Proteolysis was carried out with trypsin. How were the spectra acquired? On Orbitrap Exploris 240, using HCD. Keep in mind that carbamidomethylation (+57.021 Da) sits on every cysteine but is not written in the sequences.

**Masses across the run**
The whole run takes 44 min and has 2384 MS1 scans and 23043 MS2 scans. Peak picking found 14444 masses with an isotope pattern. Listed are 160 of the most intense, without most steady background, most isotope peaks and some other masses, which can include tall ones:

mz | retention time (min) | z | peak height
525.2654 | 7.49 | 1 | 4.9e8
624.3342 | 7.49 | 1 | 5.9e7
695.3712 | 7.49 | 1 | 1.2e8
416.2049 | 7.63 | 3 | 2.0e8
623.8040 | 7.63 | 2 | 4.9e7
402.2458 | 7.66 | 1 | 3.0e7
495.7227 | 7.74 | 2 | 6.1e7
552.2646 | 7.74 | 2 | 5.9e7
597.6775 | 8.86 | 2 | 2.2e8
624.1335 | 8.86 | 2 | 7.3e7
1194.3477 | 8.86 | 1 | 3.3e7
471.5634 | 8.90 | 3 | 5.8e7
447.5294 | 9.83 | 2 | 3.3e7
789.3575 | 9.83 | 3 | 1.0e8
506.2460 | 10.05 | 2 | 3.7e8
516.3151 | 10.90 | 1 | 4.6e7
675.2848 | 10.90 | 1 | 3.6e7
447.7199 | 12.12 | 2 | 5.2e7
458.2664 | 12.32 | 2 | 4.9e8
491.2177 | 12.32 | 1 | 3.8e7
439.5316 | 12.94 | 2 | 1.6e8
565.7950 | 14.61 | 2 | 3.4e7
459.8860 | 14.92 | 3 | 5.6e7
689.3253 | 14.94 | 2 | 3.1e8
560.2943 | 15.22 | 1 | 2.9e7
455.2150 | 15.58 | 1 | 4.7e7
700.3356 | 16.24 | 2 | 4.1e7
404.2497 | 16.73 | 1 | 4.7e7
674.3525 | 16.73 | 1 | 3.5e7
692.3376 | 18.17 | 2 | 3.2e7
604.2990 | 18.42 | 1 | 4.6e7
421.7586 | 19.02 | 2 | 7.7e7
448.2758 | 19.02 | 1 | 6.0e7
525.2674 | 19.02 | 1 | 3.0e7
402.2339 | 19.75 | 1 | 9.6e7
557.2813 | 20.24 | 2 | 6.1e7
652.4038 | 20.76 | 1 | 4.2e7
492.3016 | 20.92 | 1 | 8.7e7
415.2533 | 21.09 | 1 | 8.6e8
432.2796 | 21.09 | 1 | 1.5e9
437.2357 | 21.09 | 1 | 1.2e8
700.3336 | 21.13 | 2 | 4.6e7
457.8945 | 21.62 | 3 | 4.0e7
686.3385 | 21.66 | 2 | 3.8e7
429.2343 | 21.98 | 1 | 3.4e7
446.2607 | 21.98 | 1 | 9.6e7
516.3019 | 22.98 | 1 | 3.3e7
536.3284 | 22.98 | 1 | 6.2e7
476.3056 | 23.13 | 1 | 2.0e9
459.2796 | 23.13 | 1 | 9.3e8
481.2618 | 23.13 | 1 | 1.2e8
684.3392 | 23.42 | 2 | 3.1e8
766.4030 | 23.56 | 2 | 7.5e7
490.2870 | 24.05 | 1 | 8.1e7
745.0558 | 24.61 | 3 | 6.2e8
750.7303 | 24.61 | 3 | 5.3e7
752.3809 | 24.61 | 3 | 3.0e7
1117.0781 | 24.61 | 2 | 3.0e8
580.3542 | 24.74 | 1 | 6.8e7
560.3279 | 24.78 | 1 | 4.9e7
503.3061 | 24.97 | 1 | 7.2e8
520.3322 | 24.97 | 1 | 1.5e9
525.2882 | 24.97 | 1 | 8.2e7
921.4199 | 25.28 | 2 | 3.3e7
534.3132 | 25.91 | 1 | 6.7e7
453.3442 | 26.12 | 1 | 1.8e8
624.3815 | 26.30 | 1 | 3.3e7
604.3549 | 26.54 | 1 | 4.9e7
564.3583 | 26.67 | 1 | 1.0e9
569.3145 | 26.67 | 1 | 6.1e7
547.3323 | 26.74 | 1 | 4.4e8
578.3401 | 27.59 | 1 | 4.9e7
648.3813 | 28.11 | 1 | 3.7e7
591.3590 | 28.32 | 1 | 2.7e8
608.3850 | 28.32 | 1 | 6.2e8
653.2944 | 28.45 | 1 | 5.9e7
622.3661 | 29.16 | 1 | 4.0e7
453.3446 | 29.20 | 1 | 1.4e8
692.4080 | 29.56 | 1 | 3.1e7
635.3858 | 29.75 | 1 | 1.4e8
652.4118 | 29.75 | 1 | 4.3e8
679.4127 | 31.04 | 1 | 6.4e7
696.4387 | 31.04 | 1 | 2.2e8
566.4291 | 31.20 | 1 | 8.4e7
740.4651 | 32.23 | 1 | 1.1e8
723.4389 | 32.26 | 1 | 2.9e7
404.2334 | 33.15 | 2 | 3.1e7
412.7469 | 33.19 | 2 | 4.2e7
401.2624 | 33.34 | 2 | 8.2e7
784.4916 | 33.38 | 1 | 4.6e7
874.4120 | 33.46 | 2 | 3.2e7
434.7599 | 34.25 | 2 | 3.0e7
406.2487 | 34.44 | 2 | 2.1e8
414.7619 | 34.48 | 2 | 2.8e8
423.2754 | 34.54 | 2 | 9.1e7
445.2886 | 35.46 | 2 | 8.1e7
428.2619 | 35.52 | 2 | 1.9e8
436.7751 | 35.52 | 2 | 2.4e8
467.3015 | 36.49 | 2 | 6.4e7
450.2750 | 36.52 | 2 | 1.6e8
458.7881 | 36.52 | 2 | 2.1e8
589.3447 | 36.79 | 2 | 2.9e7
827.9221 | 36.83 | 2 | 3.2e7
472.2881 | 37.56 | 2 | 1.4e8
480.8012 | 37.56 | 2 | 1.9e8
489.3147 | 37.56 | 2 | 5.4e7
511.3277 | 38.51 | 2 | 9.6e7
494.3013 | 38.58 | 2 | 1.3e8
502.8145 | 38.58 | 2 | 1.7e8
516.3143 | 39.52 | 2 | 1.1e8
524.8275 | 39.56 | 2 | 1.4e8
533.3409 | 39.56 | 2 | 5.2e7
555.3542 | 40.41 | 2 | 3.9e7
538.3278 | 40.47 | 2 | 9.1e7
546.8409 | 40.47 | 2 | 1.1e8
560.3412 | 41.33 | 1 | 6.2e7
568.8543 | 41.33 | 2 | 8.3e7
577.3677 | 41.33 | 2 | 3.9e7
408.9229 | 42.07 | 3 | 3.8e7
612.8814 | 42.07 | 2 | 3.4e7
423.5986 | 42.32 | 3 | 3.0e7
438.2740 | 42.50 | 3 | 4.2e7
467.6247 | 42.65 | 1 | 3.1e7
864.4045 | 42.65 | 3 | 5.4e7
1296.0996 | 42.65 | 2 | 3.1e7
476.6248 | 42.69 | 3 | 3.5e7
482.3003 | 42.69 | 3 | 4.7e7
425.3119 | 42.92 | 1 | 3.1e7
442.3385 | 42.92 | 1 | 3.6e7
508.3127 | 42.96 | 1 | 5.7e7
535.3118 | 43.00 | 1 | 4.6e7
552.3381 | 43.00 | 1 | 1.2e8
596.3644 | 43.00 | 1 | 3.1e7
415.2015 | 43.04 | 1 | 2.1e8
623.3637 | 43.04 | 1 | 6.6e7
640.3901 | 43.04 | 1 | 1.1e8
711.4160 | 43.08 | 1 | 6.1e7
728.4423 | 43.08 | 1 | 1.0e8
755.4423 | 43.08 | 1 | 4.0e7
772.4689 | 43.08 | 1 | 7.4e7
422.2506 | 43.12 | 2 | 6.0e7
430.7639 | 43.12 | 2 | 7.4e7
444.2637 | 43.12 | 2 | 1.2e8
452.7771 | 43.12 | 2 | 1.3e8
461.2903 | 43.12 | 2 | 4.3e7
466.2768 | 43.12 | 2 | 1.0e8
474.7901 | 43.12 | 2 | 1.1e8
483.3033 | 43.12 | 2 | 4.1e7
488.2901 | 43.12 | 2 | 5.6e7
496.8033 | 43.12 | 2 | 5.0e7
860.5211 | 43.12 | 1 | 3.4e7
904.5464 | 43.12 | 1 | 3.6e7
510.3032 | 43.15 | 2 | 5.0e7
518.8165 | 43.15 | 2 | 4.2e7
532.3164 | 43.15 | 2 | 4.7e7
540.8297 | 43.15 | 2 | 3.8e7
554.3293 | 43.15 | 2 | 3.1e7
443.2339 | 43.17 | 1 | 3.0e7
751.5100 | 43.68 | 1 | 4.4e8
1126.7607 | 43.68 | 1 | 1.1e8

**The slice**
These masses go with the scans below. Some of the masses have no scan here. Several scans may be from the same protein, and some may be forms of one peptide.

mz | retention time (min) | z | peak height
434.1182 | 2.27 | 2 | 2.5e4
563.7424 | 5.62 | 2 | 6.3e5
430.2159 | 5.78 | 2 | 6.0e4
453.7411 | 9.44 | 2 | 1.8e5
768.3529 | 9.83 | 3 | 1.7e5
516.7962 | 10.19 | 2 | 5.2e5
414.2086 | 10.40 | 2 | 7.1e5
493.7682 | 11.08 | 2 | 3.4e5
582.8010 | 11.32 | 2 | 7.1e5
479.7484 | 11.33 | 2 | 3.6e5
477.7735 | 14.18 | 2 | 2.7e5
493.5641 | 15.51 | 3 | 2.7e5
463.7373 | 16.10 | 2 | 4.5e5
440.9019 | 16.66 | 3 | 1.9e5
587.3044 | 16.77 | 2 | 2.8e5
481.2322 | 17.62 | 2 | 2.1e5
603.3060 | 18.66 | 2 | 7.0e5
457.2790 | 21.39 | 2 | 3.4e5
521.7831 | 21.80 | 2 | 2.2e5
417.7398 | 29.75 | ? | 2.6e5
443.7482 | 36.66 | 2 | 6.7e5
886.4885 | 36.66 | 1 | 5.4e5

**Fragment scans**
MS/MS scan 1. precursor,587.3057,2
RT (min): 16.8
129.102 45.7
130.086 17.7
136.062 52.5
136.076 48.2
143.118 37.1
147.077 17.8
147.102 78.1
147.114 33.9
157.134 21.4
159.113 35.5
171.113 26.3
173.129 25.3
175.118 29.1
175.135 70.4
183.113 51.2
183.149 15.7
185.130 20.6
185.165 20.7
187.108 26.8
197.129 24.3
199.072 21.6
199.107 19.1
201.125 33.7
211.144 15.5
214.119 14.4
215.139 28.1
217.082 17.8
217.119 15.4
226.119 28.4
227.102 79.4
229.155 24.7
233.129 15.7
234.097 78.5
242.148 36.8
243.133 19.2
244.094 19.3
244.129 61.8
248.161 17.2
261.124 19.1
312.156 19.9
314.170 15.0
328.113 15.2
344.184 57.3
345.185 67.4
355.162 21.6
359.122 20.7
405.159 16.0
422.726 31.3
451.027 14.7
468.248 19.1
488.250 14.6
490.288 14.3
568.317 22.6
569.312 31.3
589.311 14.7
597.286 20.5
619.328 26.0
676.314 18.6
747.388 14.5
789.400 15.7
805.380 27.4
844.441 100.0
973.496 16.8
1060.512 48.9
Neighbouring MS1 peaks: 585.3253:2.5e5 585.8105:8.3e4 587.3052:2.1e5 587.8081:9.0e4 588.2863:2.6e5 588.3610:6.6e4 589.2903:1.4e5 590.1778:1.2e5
Peak annotations: 844.441 y7+ | 344.184 LET internal | 183.113 b2-H2O+ | 1060.512 y9+ | 129.102 y1-H2O+ | 147.114 y1+ | 201.125 b2+ | 422.726 y7++ | 619.328 y5+ | 173.129 a2+ | 355.162 EPQ internal | 597.286 PQELE internal | 312.156 b3-H2O+ | 468.248 PQEL internal | 130.086 y1-NH3+ | 248.161 y2+ | 973.496 y8+ | 747.388 y6+ | 490.288 y4+
Suggested sequence: ISEPQELETK (0.99)

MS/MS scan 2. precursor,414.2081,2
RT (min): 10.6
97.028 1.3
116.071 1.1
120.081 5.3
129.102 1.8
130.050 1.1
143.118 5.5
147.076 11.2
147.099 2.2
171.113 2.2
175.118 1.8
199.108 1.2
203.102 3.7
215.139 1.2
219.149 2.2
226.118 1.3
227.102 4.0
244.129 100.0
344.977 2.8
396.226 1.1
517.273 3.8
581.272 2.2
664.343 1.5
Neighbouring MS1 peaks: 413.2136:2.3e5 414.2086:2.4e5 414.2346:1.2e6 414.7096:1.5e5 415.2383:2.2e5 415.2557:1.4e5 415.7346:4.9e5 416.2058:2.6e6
Peak annotations: 120.081 imm(F) | 517.273 y5-CH4SO+ | 219.149 a2+ | 581.272 y5+ | 175.118 y1+ | 664.343 y6-CH4SO+
Suggested sequence: VFATM[+15.9949]SR (0.90)

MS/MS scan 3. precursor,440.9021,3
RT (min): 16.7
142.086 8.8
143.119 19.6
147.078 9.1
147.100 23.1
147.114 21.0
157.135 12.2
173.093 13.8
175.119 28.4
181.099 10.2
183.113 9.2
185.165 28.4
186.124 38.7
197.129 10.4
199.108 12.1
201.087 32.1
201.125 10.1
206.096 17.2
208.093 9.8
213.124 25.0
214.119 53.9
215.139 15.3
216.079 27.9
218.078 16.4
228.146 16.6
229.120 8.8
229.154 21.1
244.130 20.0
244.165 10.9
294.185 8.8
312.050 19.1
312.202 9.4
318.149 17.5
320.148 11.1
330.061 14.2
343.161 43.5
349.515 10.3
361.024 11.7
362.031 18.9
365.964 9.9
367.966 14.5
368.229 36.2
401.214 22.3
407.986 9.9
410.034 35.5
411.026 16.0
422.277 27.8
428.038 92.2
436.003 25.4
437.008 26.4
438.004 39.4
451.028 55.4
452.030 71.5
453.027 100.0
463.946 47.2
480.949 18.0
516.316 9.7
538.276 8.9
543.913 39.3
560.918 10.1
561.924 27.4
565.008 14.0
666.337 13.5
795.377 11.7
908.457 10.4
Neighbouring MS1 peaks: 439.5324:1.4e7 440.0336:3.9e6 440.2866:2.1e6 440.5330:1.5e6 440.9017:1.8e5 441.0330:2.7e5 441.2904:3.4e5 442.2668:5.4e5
Peak annotations: 175.119 y1+ | 185.165 a2+ | 401.214 y3+ | 666.337 y5+ | 795.377 y6+ | 908.457 y7+ | 538.276 y4+
Suggested sequence: VLAELEQHPER (0.90)

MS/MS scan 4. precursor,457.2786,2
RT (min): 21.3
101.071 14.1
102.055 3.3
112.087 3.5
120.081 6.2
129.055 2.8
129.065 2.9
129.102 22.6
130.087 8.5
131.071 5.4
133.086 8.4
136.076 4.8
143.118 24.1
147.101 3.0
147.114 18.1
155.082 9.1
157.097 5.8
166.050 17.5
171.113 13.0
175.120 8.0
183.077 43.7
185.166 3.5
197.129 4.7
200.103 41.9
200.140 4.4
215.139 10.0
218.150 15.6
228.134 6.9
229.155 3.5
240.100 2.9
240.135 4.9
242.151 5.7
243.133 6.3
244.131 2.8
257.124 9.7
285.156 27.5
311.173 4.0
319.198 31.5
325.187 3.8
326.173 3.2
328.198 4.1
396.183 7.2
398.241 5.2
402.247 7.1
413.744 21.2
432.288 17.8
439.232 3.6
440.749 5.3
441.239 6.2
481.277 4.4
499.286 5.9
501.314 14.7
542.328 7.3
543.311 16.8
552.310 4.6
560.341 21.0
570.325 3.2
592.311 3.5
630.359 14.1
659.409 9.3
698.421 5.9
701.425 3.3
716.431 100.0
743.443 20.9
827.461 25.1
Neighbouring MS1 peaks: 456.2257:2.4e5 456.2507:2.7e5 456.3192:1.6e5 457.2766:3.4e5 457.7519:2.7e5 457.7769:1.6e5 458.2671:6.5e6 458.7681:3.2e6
Peak annotations: 143.118 a2+ | 743.443 y7+ | 501.314 y5+ | 630.359 y6+ | 171.113 b2+ | 175.120 y1+ | 402.247 y4+ | 112.087 imm(R-NH3) | 102.055 imm(E)
Suggested sequence: AVLEVAGVR (0.90)
Probable second peptide in the scan: AQGVQLTAK, charge 2, m/z 458.27; its peaks: 147.114 y1+ | 200.103 b2+ | 218.150 y2+ | 257.124 b3+ | 319.198 y3+ | 560.341 y5+ | 659.409 y6+ | 716.431 y7+

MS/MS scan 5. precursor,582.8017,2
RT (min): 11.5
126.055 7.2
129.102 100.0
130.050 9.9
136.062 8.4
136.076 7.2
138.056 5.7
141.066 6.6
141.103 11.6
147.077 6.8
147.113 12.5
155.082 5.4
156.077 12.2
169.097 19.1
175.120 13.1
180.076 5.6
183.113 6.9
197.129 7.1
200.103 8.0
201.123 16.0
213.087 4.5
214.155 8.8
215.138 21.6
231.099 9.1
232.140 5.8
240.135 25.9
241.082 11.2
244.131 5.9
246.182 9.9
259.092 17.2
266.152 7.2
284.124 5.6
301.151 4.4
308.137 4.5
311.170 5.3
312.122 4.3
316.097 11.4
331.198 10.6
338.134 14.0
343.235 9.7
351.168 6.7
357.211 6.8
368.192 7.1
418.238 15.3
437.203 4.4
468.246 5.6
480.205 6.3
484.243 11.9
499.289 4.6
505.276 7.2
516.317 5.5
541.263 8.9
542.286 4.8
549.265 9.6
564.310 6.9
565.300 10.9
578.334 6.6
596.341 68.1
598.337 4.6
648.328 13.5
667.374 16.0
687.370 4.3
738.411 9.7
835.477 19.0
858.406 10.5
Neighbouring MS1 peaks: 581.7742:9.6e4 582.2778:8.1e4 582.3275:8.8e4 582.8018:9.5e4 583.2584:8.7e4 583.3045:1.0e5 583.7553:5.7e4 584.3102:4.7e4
Peak annotations: 129.102 y1-H2O+ | 596.341 y6+ | 240.135 APA internal | 835.477 y9+ | 259.092 b2+ | 667.374 y7+ | 418.238 y9++ | 147.113 y1+ | 241.082 b2-H2O+ | 331.198 y3+ | 738.411 y8+ | 231.099 a2+ | 505.276 PAAPPA internal | 266.152 APP internal | 578.334 y6-H2O+ | 480.205 b5-H2O+ | 311.170 APAA internal | 499.289 y5+ | 312.122 b3-H2O+
Suggested sequence: EEAPAAPPAPSK (0.99)

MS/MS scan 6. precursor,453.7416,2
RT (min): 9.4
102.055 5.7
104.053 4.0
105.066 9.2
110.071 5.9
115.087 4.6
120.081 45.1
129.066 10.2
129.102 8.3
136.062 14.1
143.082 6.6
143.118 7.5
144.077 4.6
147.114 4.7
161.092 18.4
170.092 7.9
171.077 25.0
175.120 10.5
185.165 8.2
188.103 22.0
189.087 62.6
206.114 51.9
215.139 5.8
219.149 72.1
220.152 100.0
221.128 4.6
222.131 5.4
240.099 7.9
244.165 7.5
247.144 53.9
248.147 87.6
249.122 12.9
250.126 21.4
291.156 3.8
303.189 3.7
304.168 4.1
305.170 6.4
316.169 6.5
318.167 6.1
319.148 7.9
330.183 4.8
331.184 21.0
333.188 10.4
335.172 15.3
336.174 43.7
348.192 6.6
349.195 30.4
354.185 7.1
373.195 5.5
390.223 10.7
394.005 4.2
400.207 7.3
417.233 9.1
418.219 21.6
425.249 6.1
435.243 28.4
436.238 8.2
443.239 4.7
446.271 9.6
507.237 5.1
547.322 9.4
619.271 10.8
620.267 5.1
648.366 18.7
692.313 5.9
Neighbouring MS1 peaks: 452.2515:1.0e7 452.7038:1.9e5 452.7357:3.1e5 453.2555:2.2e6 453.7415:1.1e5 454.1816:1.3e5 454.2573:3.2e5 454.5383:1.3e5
Peak annotations: 648.366 y6+ | 175.120 y1+ | 333.188 y3+ | 446.271 y4+ | 547.322 y5+ | 240.099 b2-H2O+ | 316.169 y6-NH3++ | 102.055 a1+
Suggested sequence: EQTTLSAR at M+1 (0.85)

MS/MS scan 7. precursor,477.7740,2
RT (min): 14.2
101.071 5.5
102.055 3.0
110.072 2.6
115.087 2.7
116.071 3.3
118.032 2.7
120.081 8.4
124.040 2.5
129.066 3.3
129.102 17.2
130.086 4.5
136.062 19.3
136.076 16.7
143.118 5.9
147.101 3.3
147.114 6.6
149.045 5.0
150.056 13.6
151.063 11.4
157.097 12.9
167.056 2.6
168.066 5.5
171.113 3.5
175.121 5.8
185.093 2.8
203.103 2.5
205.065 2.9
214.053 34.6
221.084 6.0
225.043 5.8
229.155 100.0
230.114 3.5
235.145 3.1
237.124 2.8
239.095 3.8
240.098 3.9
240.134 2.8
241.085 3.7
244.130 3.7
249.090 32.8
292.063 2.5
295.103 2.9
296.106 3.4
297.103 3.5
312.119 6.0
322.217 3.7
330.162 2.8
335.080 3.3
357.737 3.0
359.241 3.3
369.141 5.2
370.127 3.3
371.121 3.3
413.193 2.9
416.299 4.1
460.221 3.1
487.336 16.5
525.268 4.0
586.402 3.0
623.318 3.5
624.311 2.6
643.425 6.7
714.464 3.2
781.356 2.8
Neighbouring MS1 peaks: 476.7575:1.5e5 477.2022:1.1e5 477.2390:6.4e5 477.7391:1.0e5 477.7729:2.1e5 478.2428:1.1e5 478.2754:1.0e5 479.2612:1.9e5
Peak annotations: 129.102 y1-H2O+ | 487.336 y4+ | 643.425 y6+ | 147.114 y1+ | 312.119 b3+ | 101.071 imm(Q) | 369.141 b4+ | 130.086 y1-NH3+ | 416.299 y3+ | 241.085 b2+ | 322.217 y6++ | 714.464 y7+ | 586.402 y5+ | 102.055 imm(E) | 357.737 y7++
Suggested sequence: [-17.0265]-QEAGVALRK (0.90)

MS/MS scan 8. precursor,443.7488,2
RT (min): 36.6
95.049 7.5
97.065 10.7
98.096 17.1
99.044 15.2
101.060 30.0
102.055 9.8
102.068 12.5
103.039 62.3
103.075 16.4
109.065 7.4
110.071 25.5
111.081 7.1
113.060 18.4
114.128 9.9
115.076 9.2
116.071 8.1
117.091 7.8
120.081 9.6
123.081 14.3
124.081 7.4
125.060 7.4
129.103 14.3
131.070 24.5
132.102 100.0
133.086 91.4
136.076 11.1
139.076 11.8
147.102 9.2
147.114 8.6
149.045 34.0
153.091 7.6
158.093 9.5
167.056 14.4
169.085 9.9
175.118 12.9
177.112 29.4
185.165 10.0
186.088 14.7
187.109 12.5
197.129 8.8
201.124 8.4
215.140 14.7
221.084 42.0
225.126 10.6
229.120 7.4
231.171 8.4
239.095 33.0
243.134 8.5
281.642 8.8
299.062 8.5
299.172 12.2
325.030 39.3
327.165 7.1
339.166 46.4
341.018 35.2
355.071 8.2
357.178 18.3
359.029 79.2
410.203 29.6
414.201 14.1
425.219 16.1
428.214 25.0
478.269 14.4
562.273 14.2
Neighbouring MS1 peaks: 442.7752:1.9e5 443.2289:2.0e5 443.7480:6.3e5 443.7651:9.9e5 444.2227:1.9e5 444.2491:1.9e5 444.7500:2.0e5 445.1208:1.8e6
Peak annotations: 132.102 y1+ | 339.166 b3-H2O+ | 410.203 b4-H2O+ | 428.214 b4+ | 357.178 b3+ | 215.140 a2+ | 414.201 NAID internal | 299.172 LNA internal | 225.126 b2-H2O+ | 102.055 a1+ | 243.134 b2+ | 231.171 y2+
Suggested sequence: ELNAIDVL (0.99)
Protein: Fructose-bisphosphate aldolase class 2 (fbaA, P0AB72, Escherichia coli)

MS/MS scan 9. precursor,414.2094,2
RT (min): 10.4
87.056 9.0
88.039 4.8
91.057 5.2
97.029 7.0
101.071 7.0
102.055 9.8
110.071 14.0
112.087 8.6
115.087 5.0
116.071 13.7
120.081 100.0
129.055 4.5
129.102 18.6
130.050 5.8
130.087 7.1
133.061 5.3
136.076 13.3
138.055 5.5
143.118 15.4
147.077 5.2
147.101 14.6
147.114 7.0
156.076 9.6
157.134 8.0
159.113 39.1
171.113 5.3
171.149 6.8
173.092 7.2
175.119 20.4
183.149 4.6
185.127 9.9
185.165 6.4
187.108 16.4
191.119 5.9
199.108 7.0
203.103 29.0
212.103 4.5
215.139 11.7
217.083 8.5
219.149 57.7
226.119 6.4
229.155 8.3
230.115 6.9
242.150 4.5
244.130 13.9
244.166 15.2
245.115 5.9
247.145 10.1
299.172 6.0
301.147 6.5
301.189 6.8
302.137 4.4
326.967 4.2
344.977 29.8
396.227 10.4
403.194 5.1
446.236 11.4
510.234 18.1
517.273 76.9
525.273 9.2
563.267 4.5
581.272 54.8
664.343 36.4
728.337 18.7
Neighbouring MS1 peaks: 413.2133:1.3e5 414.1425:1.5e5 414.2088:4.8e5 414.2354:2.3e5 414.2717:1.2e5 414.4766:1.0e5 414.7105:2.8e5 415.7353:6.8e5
Peak annotations: 120.081 imm(F) | 517.273 y5-CH4SO+ | 219.149 a2+ | 581.272 y5+ | 664.343 y6-CH4SO+ | 175.119 y1+ | 728.337 y6+ | 510.234 y4+ | 446.236 y4-CH4SO+ | 247.145 b2+ | 112.087 imm(R-NH3) | 563.267 y5-H2O+
Suggested sequence: VFATM[+15.9949]SR (0.98)

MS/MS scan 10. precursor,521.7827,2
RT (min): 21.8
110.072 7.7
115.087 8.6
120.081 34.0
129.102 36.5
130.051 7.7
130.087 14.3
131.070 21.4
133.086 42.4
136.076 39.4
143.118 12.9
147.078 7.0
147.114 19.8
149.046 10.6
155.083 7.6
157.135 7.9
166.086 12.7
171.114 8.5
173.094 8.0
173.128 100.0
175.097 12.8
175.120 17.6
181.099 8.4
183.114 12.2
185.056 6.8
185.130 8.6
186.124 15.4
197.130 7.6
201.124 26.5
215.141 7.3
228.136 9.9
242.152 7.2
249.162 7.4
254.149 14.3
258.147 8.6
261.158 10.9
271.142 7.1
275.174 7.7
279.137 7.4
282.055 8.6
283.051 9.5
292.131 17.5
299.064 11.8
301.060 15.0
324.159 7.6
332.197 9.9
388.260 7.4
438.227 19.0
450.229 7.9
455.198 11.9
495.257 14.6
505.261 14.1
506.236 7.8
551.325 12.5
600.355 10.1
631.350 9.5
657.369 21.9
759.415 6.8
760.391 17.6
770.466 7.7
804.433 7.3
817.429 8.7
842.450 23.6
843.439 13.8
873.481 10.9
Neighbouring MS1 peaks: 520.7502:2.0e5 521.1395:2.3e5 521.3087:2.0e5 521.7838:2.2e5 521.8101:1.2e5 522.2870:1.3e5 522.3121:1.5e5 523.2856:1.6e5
Peak annotations: 173.128 a2+ | 136.076 imm(Y) | 129.102 y1-H2O+ | 201.124 b2+ | 842.450 y6+ | 147.114 y1+ | 130.087 y1-NH3+ | 551.325 y4+ | 183.114 b2-H2O+ | 455.198 YQY internal | 258.147 y2-NH3+ | 275.174 y2+ | 388.260 y3+
Suggested sequence: TVYQYLQK (0.99)

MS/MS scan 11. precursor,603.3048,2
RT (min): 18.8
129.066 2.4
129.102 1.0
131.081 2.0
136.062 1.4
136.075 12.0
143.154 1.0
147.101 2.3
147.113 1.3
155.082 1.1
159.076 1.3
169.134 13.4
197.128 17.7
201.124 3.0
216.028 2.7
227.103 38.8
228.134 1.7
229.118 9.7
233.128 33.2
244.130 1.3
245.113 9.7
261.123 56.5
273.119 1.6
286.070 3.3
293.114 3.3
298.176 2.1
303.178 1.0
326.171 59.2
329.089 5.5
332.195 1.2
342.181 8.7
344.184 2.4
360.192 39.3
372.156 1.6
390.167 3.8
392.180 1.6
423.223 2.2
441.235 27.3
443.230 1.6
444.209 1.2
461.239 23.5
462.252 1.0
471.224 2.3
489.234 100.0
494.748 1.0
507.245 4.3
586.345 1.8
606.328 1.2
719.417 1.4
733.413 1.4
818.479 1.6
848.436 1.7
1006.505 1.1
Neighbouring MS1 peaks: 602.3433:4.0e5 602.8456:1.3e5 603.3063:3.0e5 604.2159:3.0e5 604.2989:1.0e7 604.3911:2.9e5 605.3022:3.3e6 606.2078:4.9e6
Peak annotations: 129.066 b2+ | 848.436 y8+ | 733.413 y7+ | 147.113 y1+ | 1006.505 y10+ | 462.252 y4+ | 494.748 y10-H2O++ | 129.102 y1-H2O+
Suggested sequence: AGAGTDSAIDSLK (0.80)

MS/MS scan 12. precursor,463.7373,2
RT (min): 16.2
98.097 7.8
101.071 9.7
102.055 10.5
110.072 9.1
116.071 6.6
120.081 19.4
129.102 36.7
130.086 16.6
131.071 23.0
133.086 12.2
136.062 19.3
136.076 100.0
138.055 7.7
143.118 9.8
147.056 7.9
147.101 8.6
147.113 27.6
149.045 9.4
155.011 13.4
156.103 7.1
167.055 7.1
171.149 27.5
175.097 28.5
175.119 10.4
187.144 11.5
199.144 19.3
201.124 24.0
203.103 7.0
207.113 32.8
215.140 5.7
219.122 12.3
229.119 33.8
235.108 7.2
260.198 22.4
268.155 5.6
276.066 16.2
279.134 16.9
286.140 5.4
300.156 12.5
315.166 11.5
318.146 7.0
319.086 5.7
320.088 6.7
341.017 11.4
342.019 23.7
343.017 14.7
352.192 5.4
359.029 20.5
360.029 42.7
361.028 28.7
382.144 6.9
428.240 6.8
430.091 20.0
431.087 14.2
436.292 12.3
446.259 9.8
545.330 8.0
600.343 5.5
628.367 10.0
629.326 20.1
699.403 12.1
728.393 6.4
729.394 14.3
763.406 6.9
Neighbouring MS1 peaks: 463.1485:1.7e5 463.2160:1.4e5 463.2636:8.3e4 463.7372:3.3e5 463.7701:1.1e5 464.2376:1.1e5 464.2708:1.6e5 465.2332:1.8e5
Peak annotations: 136.076 imm(Y) | 129.102 y1-H2O+ | 207.113 a2+ | 147.113 y1+ | 260.198 y2+ | 130.086 y1-NH3+ | 300.156 ADI internal | 699.403 y7-CH4SO+ | 628.367 y6-CH4SO+ | 446.259 y4+ | 545.330 y5+ | 235.108 b2+ | 318.146 b3-CH4SO+ | 382.144 b3+ | 763.406 y7+ | 286.140 VAD internal
Suggested sequence: YAM[+15.9949]VADIK (0.99)

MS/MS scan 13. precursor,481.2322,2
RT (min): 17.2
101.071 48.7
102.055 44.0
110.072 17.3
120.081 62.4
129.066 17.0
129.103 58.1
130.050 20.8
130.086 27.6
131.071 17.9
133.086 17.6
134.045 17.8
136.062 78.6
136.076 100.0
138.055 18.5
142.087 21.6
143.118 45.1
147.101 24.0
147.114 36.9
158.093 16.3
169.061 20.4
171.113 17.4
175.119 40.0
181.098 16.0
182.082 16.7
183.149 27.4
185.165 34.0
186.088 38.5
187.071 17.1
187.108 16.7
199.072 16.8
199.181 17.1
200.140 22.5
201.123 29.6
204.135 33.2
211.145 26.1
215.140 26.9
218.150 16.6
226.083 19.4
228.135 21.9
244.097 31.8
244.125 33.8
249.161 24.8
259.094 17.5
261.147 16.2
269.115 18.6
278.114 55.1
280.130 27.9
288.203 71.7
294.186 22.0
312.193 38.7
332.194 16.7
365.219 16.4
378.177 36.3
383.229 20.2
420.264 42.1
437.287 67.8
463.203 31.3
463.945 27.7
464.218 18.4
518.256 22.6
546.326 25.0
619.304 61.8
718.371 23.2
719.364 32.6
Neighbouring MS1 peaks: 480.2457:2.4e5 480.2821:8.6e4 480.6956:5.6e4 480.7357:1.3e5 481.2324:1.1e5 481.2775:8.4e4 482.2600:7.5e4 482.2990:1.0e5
Peak annotations: 288.203 y2+ | 619.304 y5+ | 102.055 a1+ | 175.119 y1+ | 718.371 y6+ | 518.256 y4+ | 226.083 b2-H2O+ | 158.093 y1-NH3+
Suggested sequence: ENVTDDLR (0.99)

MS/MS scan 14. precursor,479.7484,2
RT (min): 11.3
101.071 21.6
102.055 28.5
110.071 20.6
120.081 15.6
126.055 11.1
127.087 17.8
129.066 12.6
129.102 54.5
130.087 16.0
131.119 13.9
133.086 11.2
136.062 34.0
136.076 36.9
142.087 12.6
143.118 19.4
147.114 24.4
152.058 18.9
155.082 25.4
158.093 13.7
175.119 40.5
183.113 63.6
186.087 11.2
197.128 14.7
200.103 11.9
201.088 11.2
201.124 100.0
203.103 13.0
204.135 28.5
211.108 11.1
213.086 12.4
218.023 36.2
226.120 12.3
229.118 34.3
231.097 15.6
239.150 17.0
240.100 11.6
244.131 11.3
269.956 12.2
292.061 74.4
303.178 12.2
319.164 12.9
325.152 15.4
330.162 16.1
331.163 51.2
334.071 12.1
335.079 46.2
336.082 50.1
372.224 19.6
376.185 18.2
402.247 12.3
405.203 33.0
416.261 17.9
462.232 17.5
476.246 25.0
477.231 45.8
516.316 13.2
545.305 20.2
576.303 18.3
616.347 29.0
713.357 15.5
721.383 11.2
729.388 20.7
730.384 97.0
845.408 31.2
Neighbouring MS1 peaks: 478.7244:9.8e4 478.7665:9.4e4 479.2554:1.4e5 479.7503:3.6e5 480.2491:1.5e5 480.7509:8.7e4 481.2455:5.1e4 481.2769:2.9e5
Peak annotations: 201.124 a2+ | 730.384 y6+ | 175.119 y1+ | 229.118 b2+ | 616.347 y5+ | 102.055 a1+ | 101.071 imm(Q) | 545.305 y4+ | 416.261 y3+ | 713.357 y6-NH3+ | 325.152 b3-H2O+ | 158.093 y1-NH3+ | 303.178 y2+ | 211.108 b2-H2O+
Suggested sequence: EVNAEIQR (0.90)

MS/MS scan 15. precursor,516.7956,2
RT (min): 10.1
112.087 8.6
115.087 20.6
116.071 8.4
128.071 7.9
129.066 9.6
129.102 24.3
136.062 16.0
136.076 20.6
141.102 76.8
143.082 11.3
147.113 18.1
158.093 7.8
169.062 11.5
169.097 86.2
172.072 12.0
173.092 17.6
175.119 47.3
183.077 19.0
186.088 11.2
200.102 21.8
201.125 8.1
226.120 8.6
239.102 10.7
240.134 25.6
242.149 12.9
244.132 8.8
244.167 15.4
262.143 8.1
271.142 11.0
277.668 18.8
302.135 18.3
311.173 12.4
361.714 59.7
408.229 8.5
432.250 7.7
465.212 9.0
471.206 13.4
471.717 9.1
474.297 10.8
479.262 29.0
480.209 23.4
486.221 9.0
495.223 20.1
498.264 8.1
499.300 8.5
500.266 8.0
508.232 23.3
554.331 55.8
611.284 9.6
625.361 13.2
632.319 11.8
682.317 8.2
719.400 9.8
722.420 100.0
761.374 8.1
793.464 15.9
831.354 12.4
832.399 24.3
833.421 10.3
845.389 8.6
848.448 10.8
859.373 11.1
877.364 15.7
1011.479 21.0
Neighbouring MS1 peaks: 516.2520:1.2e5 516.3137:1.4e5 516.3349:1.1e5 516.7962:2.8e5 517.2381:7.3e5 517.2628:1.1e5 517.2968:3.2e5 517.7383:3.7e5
Peak annotations: 722.420 y8+ | 361.714 y8++ | 554.331 y6+ | 479.262 b6+ | 240.134 b3+ | 129.102 y1-H2O+ | 115.087 a2+ | 277.668 y6++ | 147.113 y1+ | 793.464 y9+ | 244.167 y2+ | 625.361 y7+ | 311.173 b4+ | 143.082 b2+ | 408.229 b5+
Suggested sequence: AAPAPAPAAAPK (0.99)

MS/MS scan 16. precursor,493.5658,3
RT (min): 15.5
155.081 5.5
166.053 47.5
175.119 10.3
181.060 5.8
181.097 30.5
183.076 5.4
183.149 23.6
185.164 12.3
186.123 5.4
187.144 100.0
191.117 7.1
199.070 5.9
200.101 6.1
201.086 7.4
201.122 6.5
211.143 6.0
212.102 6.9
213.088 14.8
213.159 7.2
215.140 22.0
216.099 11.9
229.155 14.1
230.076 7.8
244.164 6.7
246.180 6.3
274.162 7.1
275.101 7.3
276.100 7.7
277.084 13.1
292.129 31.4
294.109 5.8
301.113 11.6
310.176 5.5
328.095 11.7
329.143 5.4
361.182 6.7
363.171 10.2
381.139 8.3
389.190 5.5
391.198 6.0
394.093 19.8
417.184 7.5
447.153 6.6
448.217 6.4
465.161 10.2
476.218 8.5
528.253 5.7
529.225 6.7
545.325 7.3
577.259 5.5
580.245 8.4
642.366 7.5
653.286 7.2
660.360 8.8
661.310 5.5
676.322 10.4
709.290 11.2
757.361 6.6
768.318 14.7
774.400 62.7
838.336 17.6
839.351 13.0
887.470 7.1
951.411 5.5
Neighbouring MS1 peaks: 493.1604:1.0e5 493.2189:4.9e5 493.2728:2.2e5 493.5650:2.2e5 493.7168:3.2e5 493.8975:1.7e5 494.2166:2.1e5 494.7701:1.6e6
Peak annotations: 181.097 a2+ | 838.336 b7+ | 709.290 b6+ | 476.218 b8++ | 580.245 b5+ | 417.184 b4+ | 244.164 y2+ | 391.198 y3+ | 528.253 y4+ | 951.411 b8+ | 389.190 a4+
Suggested sequence: [-17.0265]-QPAHYEEIHM[+15.9949]PK (0.90)

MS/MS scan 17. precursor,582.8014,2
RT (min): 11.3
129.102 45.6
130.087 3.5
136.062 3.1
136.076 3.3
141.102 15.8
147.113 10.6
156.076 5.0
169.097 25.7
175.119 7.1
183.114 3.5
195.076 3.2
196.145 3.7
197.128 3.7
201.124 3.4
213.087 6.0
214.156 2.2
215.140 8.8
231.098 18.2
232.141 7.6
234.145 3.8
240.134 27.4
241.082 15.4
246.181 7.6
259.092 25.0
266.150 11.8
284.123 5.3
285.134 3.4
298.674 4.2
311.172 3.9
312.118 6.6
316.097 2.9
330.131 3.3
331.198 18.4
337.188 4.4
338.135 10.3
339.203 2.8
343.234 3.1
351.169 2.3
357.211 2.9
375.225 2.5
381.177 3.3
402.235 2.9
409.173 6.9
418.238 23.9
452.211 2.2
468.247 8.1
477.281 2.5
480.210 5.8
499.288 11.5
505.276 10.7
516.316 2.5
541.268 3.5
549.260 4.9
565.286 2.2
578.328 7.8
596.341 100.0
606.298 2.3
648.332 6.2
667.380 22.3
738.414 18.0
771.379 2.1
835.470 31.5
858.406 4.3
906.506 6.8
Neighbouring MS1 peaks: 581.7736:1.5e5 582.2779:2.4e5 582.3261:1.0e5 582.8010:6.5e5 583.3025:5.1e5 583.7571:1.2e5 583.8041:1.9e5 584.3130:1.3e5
The same precursor as scan 5 and at about the same time. Recurring here: scan 5's y1+, y3+, y5+, y6+, y7+, y8+, y9+ and y9++.
Peak annotations: 596.341 y6+ | 129.102 y1-H2O+ | 835.470 y9+ | 240.134 APA internal | 169.097 AP internal | 259.092 b2+ | 418.238 y9++ | 667.380 y7+ | 331.198 y3+ | 231.098 a2+ | 738.414 y8+ | 141.102 AP-CO internal | 241.082 b2-H2O+ | 266.150 APP internal | 499.288 y5+ | 505.276 PAAPPA internal | 147.113 y1+ | 578.328 y6-H2O+ | 409.173 b4-H2O+ | 906.506 y10+ | 312.118 b3-H2O+ | 480.210 b5-H2O+ | 337.188 PAAP internal | 298.674 y6++ | 311.172 APAA internal | 234.145 y2+ | 130.087 y1-NH3+ | 330.131 b3+ | 402.235 y4+
Suggested sequence: EEAPAAPPAPSK (0.99)

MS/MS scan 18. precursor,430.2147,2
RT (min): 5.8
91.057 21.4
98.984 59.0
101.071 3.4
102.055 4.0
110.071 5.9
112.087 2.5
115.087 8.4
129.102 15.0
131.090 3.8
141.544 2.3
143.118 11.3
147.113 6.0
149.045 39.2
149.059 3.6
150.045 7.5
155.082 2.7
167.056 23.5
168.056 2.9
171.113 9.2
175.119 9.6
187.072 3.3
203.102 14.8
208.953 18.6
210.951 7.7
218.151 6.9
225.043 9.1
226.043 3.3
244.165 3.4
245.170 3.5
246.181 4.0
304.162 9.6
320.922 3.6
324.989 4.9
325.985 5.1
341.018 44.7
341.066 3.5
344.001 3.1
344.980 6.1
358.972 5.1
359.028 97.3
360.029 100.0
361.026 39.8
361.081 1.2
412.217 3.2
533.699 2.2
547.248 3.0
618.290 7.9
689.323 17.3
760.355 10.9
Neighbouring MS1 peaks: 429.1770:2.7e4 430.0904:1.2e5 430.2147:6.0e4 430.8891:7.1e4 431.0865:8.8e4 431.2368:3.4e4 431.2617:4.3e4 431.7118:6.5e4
Peak annotations: 689.323 y6+ | 143.118 a2+ | 760.355 y7+ | 304.162 y2+ | 175.119 y1+ | 171.113 b2+ | 618.290 y5+ | 102.055 imm(E) | 101.071 imm(Q) | 547.248 y4+ | 112.087 imm(R-NH3)
Suggested sequence: VAAAQDER (0.90)

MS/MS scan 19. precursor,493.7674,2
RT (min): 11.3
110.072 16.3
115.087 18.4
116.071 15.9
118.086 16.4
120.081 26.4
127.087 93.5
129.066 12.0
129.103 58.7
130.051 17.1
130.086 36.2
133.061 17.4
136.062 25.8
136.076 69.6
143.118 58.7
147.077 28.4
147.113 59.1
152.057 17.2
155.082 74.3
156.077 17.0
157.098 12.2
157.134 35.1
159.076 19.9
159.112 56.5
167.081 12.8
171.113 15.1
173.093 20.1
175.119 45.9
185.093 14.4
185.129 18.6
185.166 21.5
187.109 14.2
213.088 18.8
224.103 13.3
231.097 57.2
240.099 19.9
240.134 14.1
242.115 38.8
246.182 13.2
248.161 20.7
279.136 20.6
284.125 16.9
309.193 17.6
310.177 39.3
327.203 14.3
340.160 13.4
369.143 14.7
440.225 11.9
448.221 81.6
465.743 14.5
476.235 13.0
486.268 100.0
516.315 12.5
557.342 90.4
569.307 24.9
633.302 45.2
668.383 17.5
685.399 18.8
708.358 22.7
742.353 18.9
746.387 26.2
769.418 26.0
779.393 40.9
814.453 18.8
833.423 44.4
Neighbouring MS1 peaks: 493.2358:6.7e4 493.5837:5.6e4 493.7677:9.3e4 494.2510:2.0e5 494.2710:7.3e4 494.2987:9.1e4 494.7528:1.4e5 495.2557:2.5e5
Peak annotations: 557.342 y5+ | 155.082 b2-H2O+ | 175.119 y1+ | 173.093 b2+ | 685.399 y6+ | 814.453 y7+ | 668.383 y6-NH3+ | 284.125 b3-H2O+
Suggested sequence: ATEQPAITR (0.99)
Probable second peptide in the scan: GPSIM[+15.9949]PGGQK, charge 2, m/z 494.25; its peaks: 147.113 y1+ | 242.115 b3+ | 486.268 y5+ | 633.302 y6+ | 746.387 y7+ | 833.423 y8+

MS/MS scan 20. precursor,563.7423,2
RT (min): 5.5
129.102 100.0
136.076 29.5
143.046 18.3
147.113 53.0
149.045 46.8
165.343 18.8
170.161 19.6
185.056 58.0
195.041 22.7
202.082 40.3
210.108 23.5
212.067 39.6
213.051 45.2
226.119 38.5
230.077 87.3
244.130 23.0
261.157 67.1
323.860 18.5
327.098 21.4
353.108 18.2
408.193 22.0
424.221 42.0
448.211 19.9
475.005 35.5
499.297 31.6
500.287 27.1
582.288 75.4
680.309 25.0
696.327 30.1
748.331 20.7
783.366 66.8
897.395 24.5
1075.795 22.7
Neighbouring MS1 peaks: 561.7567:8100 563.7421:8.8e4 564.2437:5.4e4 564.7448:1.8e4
Peak annotations: 129.102 y1-H2O+ | 230.077 b2+ | 582.288 y5+ | 261.157 y2+ | 783.366 y7+ | 147.113 y1+ | 213.051 b2-NH3+ | 424.221 y3+ | 202.082 a2+ | 212.067 b2-H2O+ | 696.327 y6+ | 136.076 imm(Y) | 897.395 y8+ | 244.130 y2-NH3+ | 327.098 b3-NH3+
Suggested sequence: DNNSNGTYNK (0.99)

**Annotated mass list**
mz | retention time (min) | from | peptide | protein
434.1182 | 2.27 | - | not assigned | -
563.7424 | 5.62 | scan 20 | DNNSNGTYNK | -
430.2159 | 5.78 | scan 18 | VAAAQDER | -
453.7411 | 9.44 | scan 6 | EQTTLSAR at M+1 | -
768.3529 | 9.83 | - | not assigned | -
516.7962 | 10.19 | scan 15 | AAPAPAPAAAPK | -
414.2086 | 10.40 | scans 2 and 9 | VFATM[+15.9949]SR | -
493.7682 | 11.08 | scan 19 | ATEQPAITR | -
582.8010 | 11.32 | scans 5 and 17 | EEAPAAPPAPSK | -
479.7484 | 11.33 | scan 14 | EVNAEIQR | -
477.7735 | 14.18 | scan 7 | [-17.0265]-QEAGVALRK | -
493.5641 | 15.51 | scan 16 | [-17.0265]-QPAHYEEIHM[+15.9949]PK | -
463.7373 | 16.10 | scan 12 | YAM[+15.9949]VADIK | -
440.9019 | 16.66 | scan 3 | VLAELEQHPER | -
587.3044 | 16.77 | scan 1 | ISEPQELETK | -
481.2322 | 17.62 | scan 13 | ENVTDDLR | -
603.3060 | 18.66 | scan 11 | AGAGTDSAIDSLK (uncertain) | -
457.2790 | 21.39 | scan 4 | AVLEVAGVR | -
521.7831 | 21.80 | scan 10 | TVYQYLQK | -
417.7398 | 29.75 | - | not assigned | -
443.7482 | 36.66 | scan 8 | ELNAIDVL | fbaA
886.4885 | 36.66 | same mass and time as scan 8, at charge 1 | ELNAIDVL | fbaA